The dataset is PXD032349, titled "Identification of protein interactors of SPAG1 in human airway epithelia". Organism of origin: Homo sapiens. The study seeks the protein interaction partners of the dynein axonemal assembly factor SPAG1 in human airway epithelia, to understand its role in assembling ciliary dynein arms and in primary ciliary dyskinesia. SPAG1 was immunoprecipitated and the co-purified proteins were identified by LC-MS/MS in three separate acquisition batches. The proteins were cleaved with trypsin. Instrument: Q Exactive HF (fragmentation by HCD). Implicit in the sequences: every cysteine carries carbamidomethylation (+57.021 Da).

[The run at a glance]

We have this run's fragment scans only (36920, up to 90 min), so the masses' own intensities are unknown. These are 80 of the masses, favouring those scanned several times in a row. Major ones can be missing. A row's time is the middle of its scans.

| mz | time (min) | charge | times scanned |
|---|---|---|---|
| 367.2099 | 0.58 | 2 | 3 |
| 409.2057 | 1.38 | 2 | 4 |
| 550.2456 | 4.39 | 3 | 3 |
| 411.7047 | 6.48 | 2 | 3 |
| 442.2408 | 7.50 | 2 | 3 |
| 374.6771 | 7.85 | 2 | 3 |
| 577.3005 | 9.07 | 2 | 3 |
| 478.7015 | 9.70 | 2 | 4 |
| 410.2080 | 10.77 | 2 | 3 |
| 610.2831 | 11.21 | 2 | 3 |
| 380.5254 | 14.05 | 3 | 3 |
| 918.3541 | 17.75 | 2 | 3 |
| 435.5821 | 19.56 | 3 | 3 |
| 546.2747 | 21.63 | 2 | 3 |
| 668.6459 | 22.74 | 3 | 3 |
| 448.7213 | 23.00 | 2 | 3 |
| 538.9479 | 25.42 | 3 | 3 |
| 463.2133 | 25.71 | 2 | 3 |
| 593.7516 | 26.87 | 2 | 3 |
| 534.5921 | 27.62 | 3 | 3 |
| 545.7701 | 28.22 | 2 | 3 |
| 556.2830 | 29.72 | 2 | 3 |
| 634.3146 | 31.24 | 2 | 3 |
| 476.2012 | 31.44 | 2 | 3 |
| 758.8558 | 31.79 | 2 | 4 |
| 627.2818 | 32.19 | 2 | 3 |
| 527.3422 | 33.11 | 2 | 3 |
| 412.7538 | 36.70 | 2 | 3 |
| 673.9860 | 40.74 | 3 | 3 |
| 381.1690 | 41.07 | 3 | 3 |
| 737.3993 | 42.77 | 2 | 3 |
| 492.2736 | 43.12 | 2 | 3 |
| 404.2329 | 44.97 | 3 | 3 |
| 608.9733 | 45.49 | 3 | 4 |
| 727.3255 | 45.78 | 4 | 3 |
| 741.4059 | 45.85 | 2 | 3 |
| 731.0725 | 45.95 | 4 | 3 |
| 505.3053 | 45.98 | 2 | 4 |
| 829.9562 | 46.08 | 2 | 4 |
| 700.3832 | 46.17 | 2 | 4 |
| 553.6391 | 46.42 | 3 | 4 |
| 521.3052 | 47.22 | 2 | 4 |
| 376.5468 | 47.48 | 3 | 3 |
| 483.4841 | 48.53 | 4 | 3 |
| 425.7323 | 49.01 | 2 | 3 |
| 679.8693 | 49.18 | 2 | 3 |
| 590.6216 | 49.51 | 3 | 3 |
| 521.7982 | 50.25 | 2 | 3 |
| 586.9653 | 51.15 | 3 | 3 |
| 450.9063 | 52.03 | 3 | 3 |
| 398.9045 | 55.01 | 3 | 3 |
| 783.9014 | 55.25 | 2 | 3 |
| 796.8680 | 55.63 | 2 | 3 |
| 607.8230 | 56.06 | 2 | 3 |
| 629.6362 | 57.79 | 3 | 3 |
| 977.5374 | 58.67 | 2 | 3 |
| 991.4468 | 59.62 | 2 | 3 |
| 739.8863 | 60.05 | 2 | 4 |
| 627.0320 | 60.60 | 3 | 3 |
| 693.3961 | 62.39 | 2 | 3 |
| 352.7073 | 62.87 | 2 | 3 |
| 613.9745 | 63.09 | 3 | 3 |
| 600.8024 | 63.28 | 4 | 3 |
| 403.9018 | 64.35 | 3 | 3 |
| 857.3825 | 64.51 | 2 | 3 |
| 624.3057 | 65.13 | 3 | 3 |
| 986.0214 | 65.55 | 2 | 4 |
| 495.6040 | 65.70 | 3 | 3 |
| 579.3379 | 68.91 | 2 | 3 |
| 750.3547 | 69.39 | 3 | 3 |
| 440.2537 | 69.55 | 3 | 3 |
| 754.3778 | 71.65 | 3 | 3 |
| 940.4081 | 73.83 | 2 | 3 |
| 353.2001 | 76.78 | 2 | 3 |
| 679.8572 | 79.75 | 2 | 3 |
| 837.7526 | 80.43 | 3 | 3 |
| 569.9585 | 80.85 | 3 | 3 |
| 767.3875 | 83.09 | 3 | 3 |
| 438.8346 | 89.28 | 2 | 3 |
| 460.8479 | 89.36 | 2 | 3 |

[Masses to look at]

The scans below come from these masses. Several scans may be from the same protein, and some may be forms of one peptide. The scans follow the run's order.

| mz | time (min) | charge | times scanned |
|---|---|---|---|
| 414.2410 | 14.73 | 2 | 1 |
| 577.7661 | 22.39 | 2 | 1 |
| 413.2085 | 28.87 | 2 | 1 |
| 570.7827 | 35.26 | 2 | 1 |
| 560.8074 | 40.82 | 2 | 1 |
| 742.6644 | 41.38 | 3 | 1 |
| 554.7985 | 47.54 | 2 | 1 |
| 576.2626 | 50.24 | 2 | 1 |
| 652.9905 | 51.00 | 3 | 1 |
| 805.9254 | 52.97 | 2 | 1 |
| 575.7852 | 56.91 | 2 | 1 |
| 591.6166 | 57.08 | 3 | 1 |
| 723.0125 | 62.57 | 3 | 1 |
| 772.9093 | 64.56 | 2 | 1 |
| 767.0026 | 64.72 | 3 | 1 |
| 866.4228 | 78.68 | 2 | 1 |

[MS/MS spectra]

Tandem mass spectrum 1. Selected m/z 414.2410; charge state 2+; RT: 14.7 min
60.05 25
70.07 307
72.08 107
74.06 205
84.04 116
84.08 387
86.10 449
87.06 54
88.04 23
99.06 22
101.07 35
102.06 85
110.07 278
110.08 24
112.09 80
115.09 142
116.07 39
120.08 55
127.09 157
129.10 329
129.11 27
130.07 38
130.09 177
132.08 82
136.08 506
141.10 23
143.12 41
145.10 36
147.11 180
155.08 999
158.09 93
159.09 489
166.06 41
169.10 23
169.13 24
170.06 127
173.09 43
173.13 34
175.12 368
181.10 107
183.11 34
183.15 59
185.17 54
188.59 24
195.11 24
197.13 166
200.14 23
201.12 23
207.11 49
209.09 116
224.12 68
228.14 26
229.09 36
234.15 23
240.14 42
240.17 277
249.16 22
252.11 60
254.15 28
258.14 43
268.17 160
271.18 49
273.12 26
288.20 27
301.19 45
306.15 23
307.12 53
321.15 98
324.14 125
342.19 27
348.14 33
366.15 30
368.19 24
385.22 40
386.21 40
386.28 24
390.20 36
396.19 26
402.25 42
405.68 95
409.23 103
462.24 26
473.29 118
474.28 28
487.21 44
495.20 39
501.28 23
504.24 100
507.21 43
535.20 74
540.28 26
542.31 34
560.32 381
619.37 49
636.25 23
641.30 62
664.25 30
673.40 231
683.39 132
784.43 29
Sequences that fit:
1) [Delta:H(2)C(2)]-VAASALNR, likely, 75%
2) [Delta:H(2)C(2)]-VAASANLR, long shot, 10%
The peaks leave doubt about the order of one residue pair.
Protein: Quinone oxidoreductase PIG3 (TP53I3, Q53FA7), if the peptide is right
Peak identities (first sequence): 175.12 y1 | 402.25 y3 | 473.29 y4 | 560.32 y5 | 197.13 b2 | 268.17 b3 | 158.09 y1-NH3 | 385.22 y3-NH3 | 542.31 y5-H2O | 169.13 a2 | 240.17 a3 | 386.21 internal SALN | 60.05 immonium S | 72.08 immonium V | 86.10 immonium L/I | 87.06 immonium N | 112.09 immonium R-NH3 | 129.11 immonium R

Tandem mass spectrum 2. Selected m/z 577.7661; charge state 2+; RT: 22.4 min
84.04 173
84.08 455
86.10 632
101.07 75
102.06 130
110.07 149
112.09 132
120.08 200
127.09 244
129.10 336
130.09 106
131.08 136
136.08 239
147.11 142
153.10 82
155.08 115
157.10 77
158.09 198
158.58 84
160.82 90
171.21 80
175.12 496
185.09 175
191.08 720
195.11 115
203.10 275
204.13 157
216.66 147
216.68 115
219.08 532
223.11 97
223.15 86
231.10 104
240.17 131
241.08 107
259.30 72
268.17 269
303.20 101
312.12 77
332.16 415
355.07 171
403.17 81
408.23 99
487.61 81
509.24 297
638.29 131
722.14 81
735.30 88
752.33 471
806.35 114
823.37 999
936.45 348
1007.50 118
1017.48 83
Sequences that fit:
1) M[Oxidation]ALANEGNYR, near certain, 99%
Protein: Glutamine-dependent NAD(+) synthetase (NADSYN1, Q6IA69)
Peak identities: 175.12 y1 | 509.24 y4 | 638.29 y5 | 752.33 y6 | 823.37 y7 | 936.45 y8 | 1007.50 y9 | 219.08 b2 | 332.16 b3 | 158.09 y1-NH3 | 735.30 y6-NH3 | 155.08 b2-CH4SO | 268.17 b3-CH4SO | 191.08 a2 | 84.04 immonium E-H2O | 86.10 immonium L/I | 102.06 immonium E | 112.09 immonium R-NH3 | 136.08 immonium Y

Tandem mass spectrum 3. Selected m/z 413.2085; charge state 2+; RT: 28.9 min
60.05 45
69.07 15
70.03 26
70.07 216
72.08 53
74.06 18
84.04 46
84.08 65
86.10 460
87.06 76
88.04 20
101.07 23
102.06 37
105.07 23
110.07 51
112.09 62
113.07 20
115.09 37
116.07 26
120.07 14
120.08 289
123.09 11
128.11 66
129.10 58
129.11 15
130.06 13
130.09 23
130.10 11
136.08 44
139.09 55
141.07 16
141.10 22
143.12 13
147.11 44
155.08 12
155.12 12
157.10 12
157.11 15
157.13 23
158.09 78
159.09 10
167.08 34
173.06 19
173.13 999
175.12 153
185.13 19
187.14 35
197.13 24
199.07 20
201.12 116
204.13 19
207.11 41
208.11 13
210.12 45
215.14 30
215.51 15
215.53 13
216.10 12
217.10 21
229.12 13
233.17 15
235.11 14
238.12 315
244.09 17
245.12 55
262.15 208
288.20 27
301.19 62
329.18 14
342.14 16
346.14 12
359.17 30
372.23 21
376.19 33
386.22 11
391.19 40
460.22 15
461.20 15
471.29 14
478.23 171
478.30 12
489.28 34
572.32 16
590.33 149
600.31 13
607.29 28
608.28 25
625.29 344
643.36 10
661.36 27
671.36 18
Sequences that fit:
1) SIFSESR, near certain, 98%
Protein: Tripartite motif-containing protein 29 (TRIM29, Q14134)
Peak identities: 175.12 y1 | 262.15 y2 | 391.19 y3 | 478.23 y4 | 625.29 y5 | 201.12 b2 | 157.11 y1-H2O | 158.09 y1-NH3 | 245.12 y2-NH3 | 460.22 y4-H2O | 461.20 y4-NH3 | 607.29 y5-H2O | 60.05 a1 | 173.13 a2 | 207.11 internal FS-CO | 217.10 internal FS-H2O | 235.11 internal FS | 84.04 immonium E-H2O | 86.10 immonium L/I | 102.06 immonium E | 112.09 immonium R-NH3 | 120.08 immonium F | 129.11 immonium R

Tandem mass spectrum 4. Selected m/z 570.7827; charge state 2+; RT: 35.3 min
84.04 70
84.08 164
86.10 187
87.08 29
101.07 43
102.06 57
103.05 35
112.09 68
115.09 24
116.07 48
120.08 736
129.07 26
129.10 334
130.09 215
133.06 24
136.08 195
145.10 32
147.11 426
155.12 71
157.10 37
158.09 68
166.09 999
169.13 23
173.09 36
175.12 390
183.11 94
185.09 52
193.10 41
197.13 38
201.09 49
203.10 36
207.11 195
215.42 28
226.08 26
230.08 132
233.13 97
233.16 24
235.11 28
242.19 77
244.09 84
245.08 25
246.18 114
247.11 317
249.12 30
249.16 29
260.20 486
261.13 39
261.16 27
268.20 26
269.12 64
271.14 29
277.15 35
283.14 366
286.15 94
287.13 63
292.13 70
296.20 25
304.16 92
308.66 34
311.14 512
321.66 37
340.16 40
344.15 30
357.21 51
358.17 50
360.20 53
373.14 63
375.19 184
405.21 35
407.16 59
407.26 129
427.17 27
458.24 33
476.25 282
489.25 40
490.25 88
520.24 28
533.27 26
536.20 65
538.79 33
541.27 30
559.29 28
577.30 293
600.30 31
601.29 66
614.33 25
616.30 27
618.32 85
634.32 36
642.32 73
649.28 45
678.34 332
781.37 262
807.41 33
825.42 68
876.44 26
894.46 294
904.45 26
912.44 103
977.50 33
Sequences that fit:
1) VM[Oxidation]IYQDEVK, near certain, 99%
Protein: Caveolae-associated protein 1 (CAVIN1, Q6NZI2)
Peak identities: 147.11 y1 | 246.18 y2 | 490.25 y4 | 618.32 y5 | 781.37 y6 | 894.46 y7 | 247.11 b2 | 360.20 b3 | 129.10 y1-H2O | 130.09 y1-NH3 | 357.21 y3-H2O | 600.30 y5-H2O | 601.29 y5-NH3 | 876.44 y7-H2O | 977.50 y8-CH4SO | 183.11 b2-CH4SO | 296.20 b3-CH4SO | 538.79 prec-CH4SO^2 | 344.15 internal DEV | 373.14 internal QDE | 405.21 internal IYQ | 407.16 internal YQD | 520.24 internal IYQD | 536.20 internal YQDE | 84.04 immonium E-H2O | 84.08 immonium K-NH3 | 86.10 immonium L/I | 101.07 immonium Q | 102.06 immonium E | 136.08 immonium Y

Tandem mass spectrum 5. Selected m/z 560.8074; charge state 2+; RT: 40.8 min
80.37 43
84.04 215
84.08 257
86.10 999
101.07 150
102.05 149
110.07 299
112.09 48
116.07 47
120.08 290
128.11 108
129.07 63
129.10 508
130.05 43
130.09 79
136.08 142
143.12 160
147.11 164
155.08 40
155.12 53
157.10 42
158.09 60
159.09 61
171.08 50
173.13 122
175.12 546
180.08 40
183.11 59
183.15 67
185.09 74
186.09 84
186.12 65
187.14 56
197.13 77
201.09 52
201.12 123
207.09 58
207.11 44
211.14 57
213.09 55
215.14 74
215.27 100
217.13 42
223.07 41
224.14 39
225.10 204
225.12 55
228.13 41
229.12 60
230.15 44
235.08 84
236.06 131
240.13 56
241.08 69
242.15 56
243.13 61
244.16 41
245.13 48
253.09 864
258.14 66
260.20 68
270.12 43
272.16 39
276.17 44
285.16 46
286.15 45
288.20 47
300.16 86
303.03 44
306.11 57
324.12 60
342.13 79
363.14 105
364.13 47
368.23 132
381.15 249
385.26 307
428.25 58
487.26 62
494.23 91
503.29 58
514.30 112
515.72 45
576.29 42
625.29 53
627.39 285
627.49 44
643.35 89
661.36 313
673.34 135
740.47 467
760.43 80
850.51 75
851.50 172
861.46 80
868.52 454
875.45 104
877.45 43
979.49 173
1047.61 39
Sequences that fit:
1) DHQLLEPIR, near certain, 99%
Protein: Tripartite motif-containing protein 29 (TRIM29, Q14134)
Peak identities: 175.12 y1 | 288.20 y2 | 385.26 y3 | 514.30 y4 | 627.39 y5 | 740.47 y6 | 868.52 y7 | 503.29 y8^2 | 253.09 b2 | 381.15 b3 | 494.23 b4 | 158.09 y1-NH3 | 368.23 y3-NH3 | 850.51 y7-H2O | 851.50 y7-NH3 | 235.08 b2-H2O | 363.14 b3-H2O | 364.13 b3-NH3 | 225.10 a2 | 183.15 internal PI-CO | 211.14 internal PI | 215.14 internal LE-CO | 225.12 internal LE-H2O | 242.15 internal QL | 243.13 internal LE | 84.04 immonium E-H2O | 86.10 immonium L/I | 101.07 immonium Q | 102.05 immonium E | 110.07 immonium H | 112.09 immonium R-NH3

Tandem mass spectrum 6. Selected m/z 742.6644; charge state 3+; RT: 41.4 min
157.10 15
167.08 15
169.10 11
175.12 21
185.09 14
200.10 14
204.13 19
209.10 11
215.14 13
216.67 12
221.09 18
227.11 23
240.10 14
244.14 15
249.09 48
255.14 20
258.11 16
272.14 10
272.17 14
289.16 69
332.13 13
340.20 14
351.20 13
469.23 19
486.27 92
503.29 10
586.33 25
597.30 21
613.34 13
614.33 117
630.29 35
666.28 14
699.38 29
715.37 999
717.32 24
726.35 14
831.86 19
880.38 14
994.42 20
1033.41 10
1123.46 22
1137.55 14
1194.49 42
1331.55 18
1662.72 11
Sequences that fit:
1) M[Oxidation]TTLTPAYHAENYSPEDNR, near certain, 99%
Protein: Glutamine-dependent NAD(+) synthetase (NADSYN1, Q6IA69)
Peak identities: 175.12 y1 | 289.16 y2 | 630.29 y5 | 717.32 y6 | 880.38 y7 | 994.42 y8 | 1123.46 y9 | 1194.49 y10 | 1331.55 y11 | 666.28 y11^2 | 1662.72 y14 | 831.86 y14^2 | 249.09 b2 | 272.14 y2-NH3 | 185.09 b2-CH4SO | 332.13 b3-H2O | 221.09 a2

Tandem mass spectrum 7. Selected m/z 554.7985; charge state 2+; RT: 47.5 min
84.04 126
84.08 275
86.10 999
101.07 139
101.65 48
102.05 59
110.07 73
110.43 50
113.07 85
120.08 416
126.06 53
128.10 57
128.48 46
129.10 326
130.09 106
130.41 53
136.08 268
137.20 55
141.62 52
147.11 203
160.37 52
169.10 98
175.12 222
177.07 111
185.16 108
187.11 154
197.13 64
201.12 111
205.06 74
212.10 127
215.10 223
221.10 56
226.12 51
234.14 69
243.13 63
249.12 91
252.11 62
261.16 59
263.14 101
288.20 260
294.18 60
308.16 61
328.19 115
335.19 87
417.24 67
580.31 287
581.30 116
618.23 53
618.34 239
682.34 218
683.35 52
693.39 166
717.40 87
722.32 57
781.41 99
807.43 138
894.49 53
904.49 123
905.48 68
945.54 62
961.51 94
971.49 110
Sequences that fit:
1) VDLVTM[Oxidation]VTSK, near certain, 99%
Protein: Glutamine-dependent NAD(+) synthetase (NADSYN1, Q6IA69)
Peak identities: 147.11 y1 | 234.14 y2 | 335.19 y3 | 682.34 y6 | 781.41 y7 | 894.49 y8 | 215.10 b2 | 328.19 b3 | 129.10 y1-H2O | 130.09 y1-NH3 | 618.34 y6-CH4SO | 187.11 a2 | 84.08 immonium K-NH3 | 86.10 immonium L/I
Probable co-eluting peptide: M[Oxidation]GPNIYELR, 2+, precursor 554.77. Ions: 175.12 y1 | 205.06 b2 | 288.20 y2 | 417.24 y3 | 580.31 y4 | 693.39 y5 | 807.43 y6 | 904.49 y7 | 961.51 y8

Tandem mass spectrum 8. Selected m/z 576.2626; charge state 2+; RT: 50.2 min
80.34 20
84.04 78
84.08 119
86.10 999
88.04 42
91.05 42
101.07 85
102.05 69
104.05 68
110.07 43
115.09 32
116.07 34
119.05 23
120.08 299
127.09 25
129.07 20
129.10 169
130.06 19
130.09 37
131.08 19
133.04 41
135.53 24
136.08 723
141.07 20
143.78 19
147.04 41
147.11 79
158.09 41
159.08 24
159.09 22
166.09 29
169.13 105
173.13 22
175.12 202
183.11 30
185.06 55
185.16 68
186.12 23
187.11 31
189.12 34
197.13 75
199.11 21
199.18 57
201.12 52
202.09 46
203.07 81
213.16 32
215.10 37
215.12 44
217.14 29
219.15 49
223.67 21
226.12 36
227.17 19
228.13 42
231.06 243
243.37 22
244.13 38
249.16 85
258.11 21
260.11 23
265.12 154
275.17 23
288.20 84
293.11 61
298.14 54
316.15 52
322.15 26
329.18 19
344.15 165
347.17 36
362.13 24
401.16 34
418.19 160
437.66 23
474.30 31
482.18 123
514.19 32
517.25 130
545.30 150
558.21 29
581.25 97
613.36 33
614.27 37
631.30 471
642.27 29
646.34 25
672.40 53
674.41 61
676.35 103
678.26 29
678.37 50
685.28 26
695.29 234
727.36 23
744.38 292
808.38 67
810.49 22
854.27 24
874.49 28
Sequences that fit:
1) DDLLNVCM[Oxidation]R, near certain, 99%
Protein: Tripartite motif-containing protein 29 (TRIM29, Q14134)
Peak identities: 175.12 y1 | 322.15 y2 | 482.18 y3 | 581.25 y4 | 695.29 y5 | 808.38 y6 | 231.06 b2 | 344.15 b3 | 158.09 y1-NH3 | 418.19 y3-CH4SO | 517.25 y4-CH4SO | 631.30 y5-CH4SO | 744.38 y6-CH4SO | 88.04 a1 | 203.07 a2 | 316.15 a3 | 86.10 immonium L/I | 104.05 immonium M | 133.04 immonium C(cam)

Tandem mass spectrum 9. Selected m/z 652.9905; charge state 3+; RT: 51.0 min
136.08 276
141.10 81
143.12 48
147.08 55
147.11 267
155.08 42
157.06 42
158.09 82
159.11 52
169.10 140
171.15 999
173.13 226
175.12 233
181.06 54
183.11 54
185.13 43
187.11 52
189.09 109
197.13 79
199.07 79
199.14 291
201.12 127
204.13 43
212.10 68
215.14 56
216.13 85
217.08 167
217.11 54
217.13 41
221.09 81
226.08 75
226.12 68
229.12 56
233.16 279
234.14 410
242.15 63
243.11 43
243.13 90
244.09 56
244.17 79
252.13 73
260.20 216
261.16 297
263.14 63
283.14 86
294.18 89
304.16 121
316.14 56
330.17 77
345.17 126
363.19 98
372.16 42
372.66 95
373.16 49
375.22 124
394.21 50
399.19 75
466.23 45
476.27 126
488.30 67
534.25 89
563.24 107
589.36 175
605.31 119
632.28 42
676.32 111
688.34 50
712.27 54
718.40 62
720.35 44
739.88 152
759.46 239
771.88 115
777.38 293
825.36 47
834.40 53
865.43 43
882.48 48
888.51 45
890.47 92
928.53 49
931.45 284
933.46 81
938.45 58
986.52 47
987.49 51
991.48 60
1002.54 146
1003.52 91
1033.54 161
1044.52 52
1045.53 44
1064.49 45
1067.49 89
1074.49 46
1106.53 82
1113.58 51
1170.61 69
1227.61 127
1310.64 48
Sequences that fit:
1) VVSEPAM[Oxidation]GHSDLLELESK, near certain, 99%
Protein: Intraflagellar transport protein 81 homolog (IFT81, Q8WYA0)
Peak identities: 147.11 y1 | 234.14 y2 | 363.19 y3 | 476.27 y4 | 605.31 y5 | 718.40 y6 | 1033.54 y9 | 1170.61 y10 | 1227.61 y11 | 771.88 y14^2 | 199.14 b2 | 216.13 y2-H2O | 345.17 y3-H2O | 739.88 y14-CH4SO^2 | 171.15 a2 | 330.17 internal LES

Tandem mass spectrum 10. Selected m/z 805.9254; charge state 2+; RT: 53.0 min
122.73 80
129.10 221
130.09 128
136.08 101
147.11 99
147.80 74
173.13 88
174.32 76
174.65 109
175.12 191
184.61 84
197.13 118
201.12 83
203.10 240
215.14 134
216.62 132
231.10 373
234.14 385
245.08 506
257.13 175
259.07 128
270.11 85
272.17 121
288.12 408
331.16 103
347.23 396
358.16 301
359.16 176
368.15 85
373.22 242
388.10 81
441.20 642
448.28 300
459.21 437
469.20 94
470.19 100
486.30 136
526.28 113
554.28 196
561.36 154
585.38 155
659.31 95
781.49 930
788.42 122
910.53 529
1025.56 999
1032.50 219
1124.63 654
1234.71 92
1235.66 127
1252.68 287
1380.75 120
Sequences that fit:
1) TEGAQVDEPVVITPR, near certain, 99%
Protein: Beta/gamma crystallin domain-containing protein 1 (CRYBG1, Q9Y4K1)
Peak identities: 175.12 y1 | 272.17 y2 | 373.22 y3 | 486.30 y4 | 585.38 y5 | 781.49 y7 | 910.53 y8 | 1025.56 y9 | 1124.63 y10 | 1252.68 y11 | 1380.75 y13 | 231.10 b2 | 288.12 b3 | 359.16 b4 | 1235.66 y11-NH3 | 270.11 b3-H2O | 469.20 b5-H2O | 470.19 b5-NH3 | 203.10 a2 | 331.16 a4 | 197.13 internal PV | 215.14 internal IT | 245.08 internal DE | 257.13 internal GAQ | 441.20 internal VDEP

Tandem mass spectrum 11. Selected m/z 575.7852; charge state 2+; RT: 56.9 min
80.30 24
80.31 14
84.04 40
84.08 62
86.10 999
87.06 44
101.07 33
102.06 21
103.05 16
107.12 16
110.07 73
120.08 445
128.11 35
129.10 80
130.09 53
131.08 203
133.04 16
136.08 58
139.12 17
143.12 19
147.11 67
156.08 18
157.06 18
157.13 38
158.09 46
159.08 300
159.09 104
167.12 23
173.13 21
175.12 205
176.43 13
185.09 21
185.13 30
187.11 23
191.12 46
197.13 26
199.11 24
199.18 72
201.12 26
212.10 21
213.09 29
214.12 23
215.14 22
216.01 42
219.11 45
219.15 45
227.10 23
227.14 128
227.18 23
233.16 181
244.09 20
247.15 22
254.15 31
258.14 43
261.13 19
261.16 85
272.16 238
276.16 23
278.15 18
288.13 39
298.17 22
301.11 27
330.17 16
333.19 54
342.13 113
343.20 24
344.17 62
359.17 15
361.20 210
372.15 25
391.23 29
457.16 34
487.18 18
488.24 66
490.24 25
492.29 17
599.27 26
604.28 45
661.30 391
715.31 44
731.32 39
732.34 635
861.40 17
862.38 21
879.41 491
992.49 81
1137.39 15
Sequences that fit:
1) SALFAGNEWR, near certain, 99%
Protein: Tripartite motif-containing protein 29 (TRIM29, Q14134)
Peak identities: 175.12 y1 | 361.20 y2 | 490.24 y3 | 604.28 y4 | 661.30 y5 | 732.34 y6 | 879.41 y7 | 992.49 y8 | 159.08 b2 | 272.16 b3 | 158.09 y1-NH3 | 344.17 y2-NH3 | 715.31 y6-NH3 | 861.40 y7-H2O | 862.38 y7-NH3 | 488.24 y8-NH3^2 | 254.15 b3-H2O | 131.08 a2 | 157.13 internal AL-CO | 185.13 internal AL | 191.12 internal FA-CO | 219.11 internal FA | 233.16 internal LF-CO | 244.09 internal NE | 261.16 internal LF | 301.11 internal GNE | 372.15 internal AGNE | 84.04 immonium E-H2O | 86.10 immonium L/I | 87.06 immonium N | 102.06 immonium E | 120.08 immonium F | 159.09 immonium W

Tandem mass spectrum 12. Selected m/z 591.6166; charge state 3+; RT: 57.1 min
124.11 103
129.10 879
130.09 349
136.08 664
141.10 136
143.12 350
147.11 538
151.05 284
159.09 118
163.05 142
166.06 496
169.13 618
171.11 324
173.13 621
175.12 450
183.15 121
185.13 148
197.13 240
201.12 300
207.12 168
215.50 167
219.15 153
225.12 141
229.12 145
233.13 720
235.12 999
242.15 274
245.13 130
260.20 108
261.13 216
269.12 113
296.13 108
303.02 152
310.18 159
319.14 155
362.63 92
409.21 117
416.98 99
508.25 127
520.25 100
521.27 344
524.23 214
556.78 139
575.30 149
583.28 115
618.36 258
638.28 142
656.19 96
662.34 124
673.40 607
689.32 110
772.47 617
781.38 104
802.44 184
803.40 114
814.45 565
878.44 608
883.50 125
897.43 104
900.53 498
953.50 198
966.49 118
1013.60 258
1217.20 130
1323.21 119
Sequences that fit:
1) M[Oxidation]LDGLDPHPM[Oxidation]LPNYK, near certain, 99%
Protein: DNA topoisomerase 2-beta (TOP2B, Q02880)
Peak identities: 147.11 y1 | 310.18 y2 | 521.27 y4 | 781.38 y6 | 878.44 y7 | 508.25 y8^2 | 556.78 y9^2 | 261.13 b2 | 129.10 y1-H2O | 130.09 y1-NH3 | 814.45 y7-CH4SO | 197.13 b2-CH4SO | 233.13 a2 | 136.08 immonium Y

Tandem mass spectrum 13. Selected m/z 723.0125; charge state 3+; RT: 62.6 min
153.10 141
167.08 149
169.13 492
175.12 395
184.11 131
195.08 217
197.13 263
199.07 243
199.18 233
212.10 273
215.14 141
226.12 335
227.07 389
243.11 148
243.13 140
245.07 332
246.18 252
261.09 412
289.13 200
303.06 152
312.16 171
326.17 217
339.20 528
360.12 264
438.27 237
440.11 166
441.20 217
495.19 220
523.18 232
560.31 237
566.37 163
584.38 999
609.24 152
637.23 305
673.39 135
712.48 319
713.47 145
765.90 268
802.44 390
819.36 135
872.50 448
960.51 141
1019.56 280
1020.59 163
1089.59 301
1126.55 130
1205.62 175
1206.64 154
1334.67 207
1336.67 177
Sequences that fit:
1) NPM[Oxidation]DYPVEDAFCKPQLVK, near certain, 99%
Protein: Retinoic acid-induced protein 3 (GPRC5A, Q8NFJ5)
Peak identities: 246.18 y2 | 584.38 y5 | 712.48 y6 | 872.50 y7 | 1019.56 y8 | 1205.62 y10 | 1334.67 y11 | 765.90 y13^2 | 212.10 b2 | 637.23 b5 | 195.08 b2-NH3 | 184.11 a2 | 326.17 internal PVE | 339.20 internal PQL | 360.12 internal PM[Oxidation]D | 438.27 internal PQLV | 441.20 internal PVED | 523.18 internal PM[Oxidation]DY

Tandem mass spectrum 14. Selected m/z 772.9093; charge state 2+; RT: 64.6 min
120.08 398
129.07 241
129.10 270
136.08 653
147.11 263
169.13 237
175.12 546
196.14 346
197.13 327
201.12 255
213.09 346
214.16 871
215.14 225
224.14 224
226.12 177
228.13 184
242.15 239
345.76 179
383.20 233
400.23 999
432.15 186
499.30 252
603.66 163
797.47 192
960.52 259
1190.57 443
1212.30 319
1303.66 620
Sequences that fit:
1) QIIDDYNLAVPQR, near certain, 99%
Protein: Kinesin-like protein KIF19 (KIF19, Q2TAC6)
Peak identities: 175.12 y1 | 400.23 y3 | 499.30 y4 | 797.47 y7 | 960.52 y8 | 1190.57 y10 | 1303.66 y11 | 242.15 b2 | 383.20 y3-NH3 | 224.14 b2-H2O | 214.16 a2 | 169.13 internal VP-CO | 197.13 internal VP | 226.12 internal PQ | 136.08 immonium Y

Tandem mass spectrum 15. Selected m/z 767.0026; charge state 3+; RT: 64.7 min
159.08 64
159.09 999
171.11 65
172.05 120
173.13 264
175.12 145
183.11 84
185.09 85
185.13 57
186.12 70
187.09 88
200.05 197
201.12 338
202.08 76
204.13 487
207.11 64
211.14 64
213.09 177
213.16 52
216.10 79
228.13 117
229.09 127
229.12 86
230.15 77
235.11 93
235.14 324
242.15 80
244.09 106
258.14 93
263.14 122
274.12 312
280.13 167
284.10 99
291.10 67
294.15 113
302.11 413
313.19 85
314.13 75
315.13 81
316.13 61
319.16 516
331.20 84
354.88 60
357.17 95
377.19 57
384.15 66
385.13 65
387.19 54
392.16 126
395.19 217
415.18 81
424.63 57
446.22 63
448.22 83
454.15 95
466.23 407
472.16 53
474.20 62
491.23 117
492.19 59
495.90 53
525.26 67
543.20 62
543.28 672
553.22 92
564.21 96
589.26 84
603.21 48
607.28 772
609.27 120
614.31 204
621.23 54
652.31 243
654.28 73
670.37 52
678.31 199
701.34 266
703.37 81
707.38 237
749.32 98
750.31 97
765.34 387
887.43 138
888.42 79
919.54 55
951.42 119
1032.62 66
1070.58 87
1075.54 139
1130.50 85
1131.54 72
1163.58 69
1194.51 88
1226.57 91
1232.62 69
Sequences that fit:
1) YVNNYTNSFGGEWSAPDTM[Oxidation]K with an M+2 precursor, near certain, 98%
Protein: Tripartite motif-containing protein 29 (TRIM29, Q14134)
Peak identities: 294.15 y2 | 395.19 y3 | 607.28 y5 | 678.31 y6 | 765.34 y7 | 951.42 y8 | 1194.51 y11 | 263.14 b2 | 491.23 b4 | 654.28 b5 | 230.15 y2-CH4SO | 331.20 y3-CH4SO | 377.19 y3-H2O | 446.22 y4-CH4SO | 589.26 y5-H2O | 614.31 y6-CH4SO | 701.34 y7-CH4SO | 1130.50 y11-CH4SO | 474.20 b4-NH3 | 235.14 a2 | 244.09 internal GGE | 314.13 internal PDT | 392.16 internal NNY | 159.09 immonium W

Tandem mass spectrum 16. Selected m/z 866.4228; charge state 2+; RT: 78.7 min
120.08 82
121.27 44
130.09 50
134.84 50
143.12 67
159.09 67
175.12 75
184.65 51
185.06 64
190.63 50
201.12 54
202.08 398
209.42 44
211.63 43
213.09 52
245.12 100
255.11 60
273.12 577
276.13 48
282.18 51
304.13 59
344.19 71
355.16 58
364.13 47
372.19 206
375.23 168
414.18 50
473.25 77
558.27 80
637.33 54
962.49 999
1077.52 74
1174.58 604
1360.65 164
Sequences that fit:
1) NSAVWPDPEVFDSLR, near certain, 99%
Protein: Cytochrome P450 4B1 (CYP4B1, P13584)
Peak identities: 175.12 y1 | 375.23 y3 | 637.33 y5 | 962.49 y8 | 1077.52 y9 | 1174.58 y10 | 1360.65 y11 | 202.08 b2 | 273.12 b3 | 372.19 b4 | 558.27 b5 | 185.06 b2-NH3 | 255.11 b3-H2O | 355.16 b4-NH3 | 245.12 a3 | 344.19 a4 | 201.12 internal SL | 213.09 internal PD | 120.08 immonium F | 159.09 immonium W

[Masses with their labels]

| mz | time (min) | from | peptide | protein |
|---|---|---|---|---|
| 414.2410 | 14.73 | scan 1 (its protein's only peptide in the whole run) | [Delta:H(2)C(2)]-VAASALNR (uncertain) | TP53I3, if the peptide is right (rests on one peptide) |
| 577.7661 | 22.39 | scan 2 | M[Oxidation]ALANEGNYR | NADSYN1 |
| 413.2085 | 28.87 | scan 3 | SIFSESR | TRIM29 |
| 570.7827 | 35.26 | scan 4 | VM[Oxidation]IYQDEVK | CAVIN1 |
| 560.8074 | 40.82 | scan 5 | DHQLLEPIR | TRIM29 |
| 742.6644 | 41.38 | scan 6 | M[Oxidation]TTLTPAYHAENYSPEDNR | NADSYN1 |
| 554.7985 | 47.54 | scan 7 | VDLVTM[Oxidation]VTSK | NADSYN1 |
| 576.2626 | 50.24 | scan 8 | DDLLNVCM[Oxidation]R | TRIM29 |
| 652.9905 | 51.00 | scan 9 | VVSEPAM[Oxidation]GHSDLLELESK | IFT81 |
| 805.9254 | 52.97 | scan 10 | TEGAQVDEPVVITPR | CRYBG1 |
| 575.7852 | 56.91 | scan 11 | SALFAGNEWR | TRIM29 |
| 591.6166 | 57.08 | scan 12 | M[Oxidation]LDGLDPHPM[Oxidation]LPNYK | TOP2B |
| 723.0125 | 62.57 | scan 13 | NPM[Oxidation]DYPVEDAFCKPQLVK | GPRC5A |
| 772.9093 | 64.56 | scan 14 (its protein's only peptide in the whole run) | QIIDDYNLAVPQR | KIF19 (rests on one peptide) |
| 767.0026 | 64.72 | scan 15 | YVNNYTNSFGGEWSAPDTM[Oxidation]K with an M+2 precursor | TRIM29 |
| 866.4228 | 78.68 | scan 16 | NSAVWPDPEVFDSLR | CYP4B1 |

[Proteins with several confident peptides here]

- Scans 2, 6 and 7: 3 peptides of Glutamine-dependent NAD(+) synthetase (NADSYN1, Q6IA69). These scans cover residues 115-124, 213-222 and 650-668 of its 706 residues.
- Scans 3, 5, 8, 11 and 15: 5 peptides of Tripartite motif-containing protein 29 (TRIM29, Q14134). These scans cover residues 67-76, 130-136, 210-218, 414-422 and 450-469 of its 588 residues.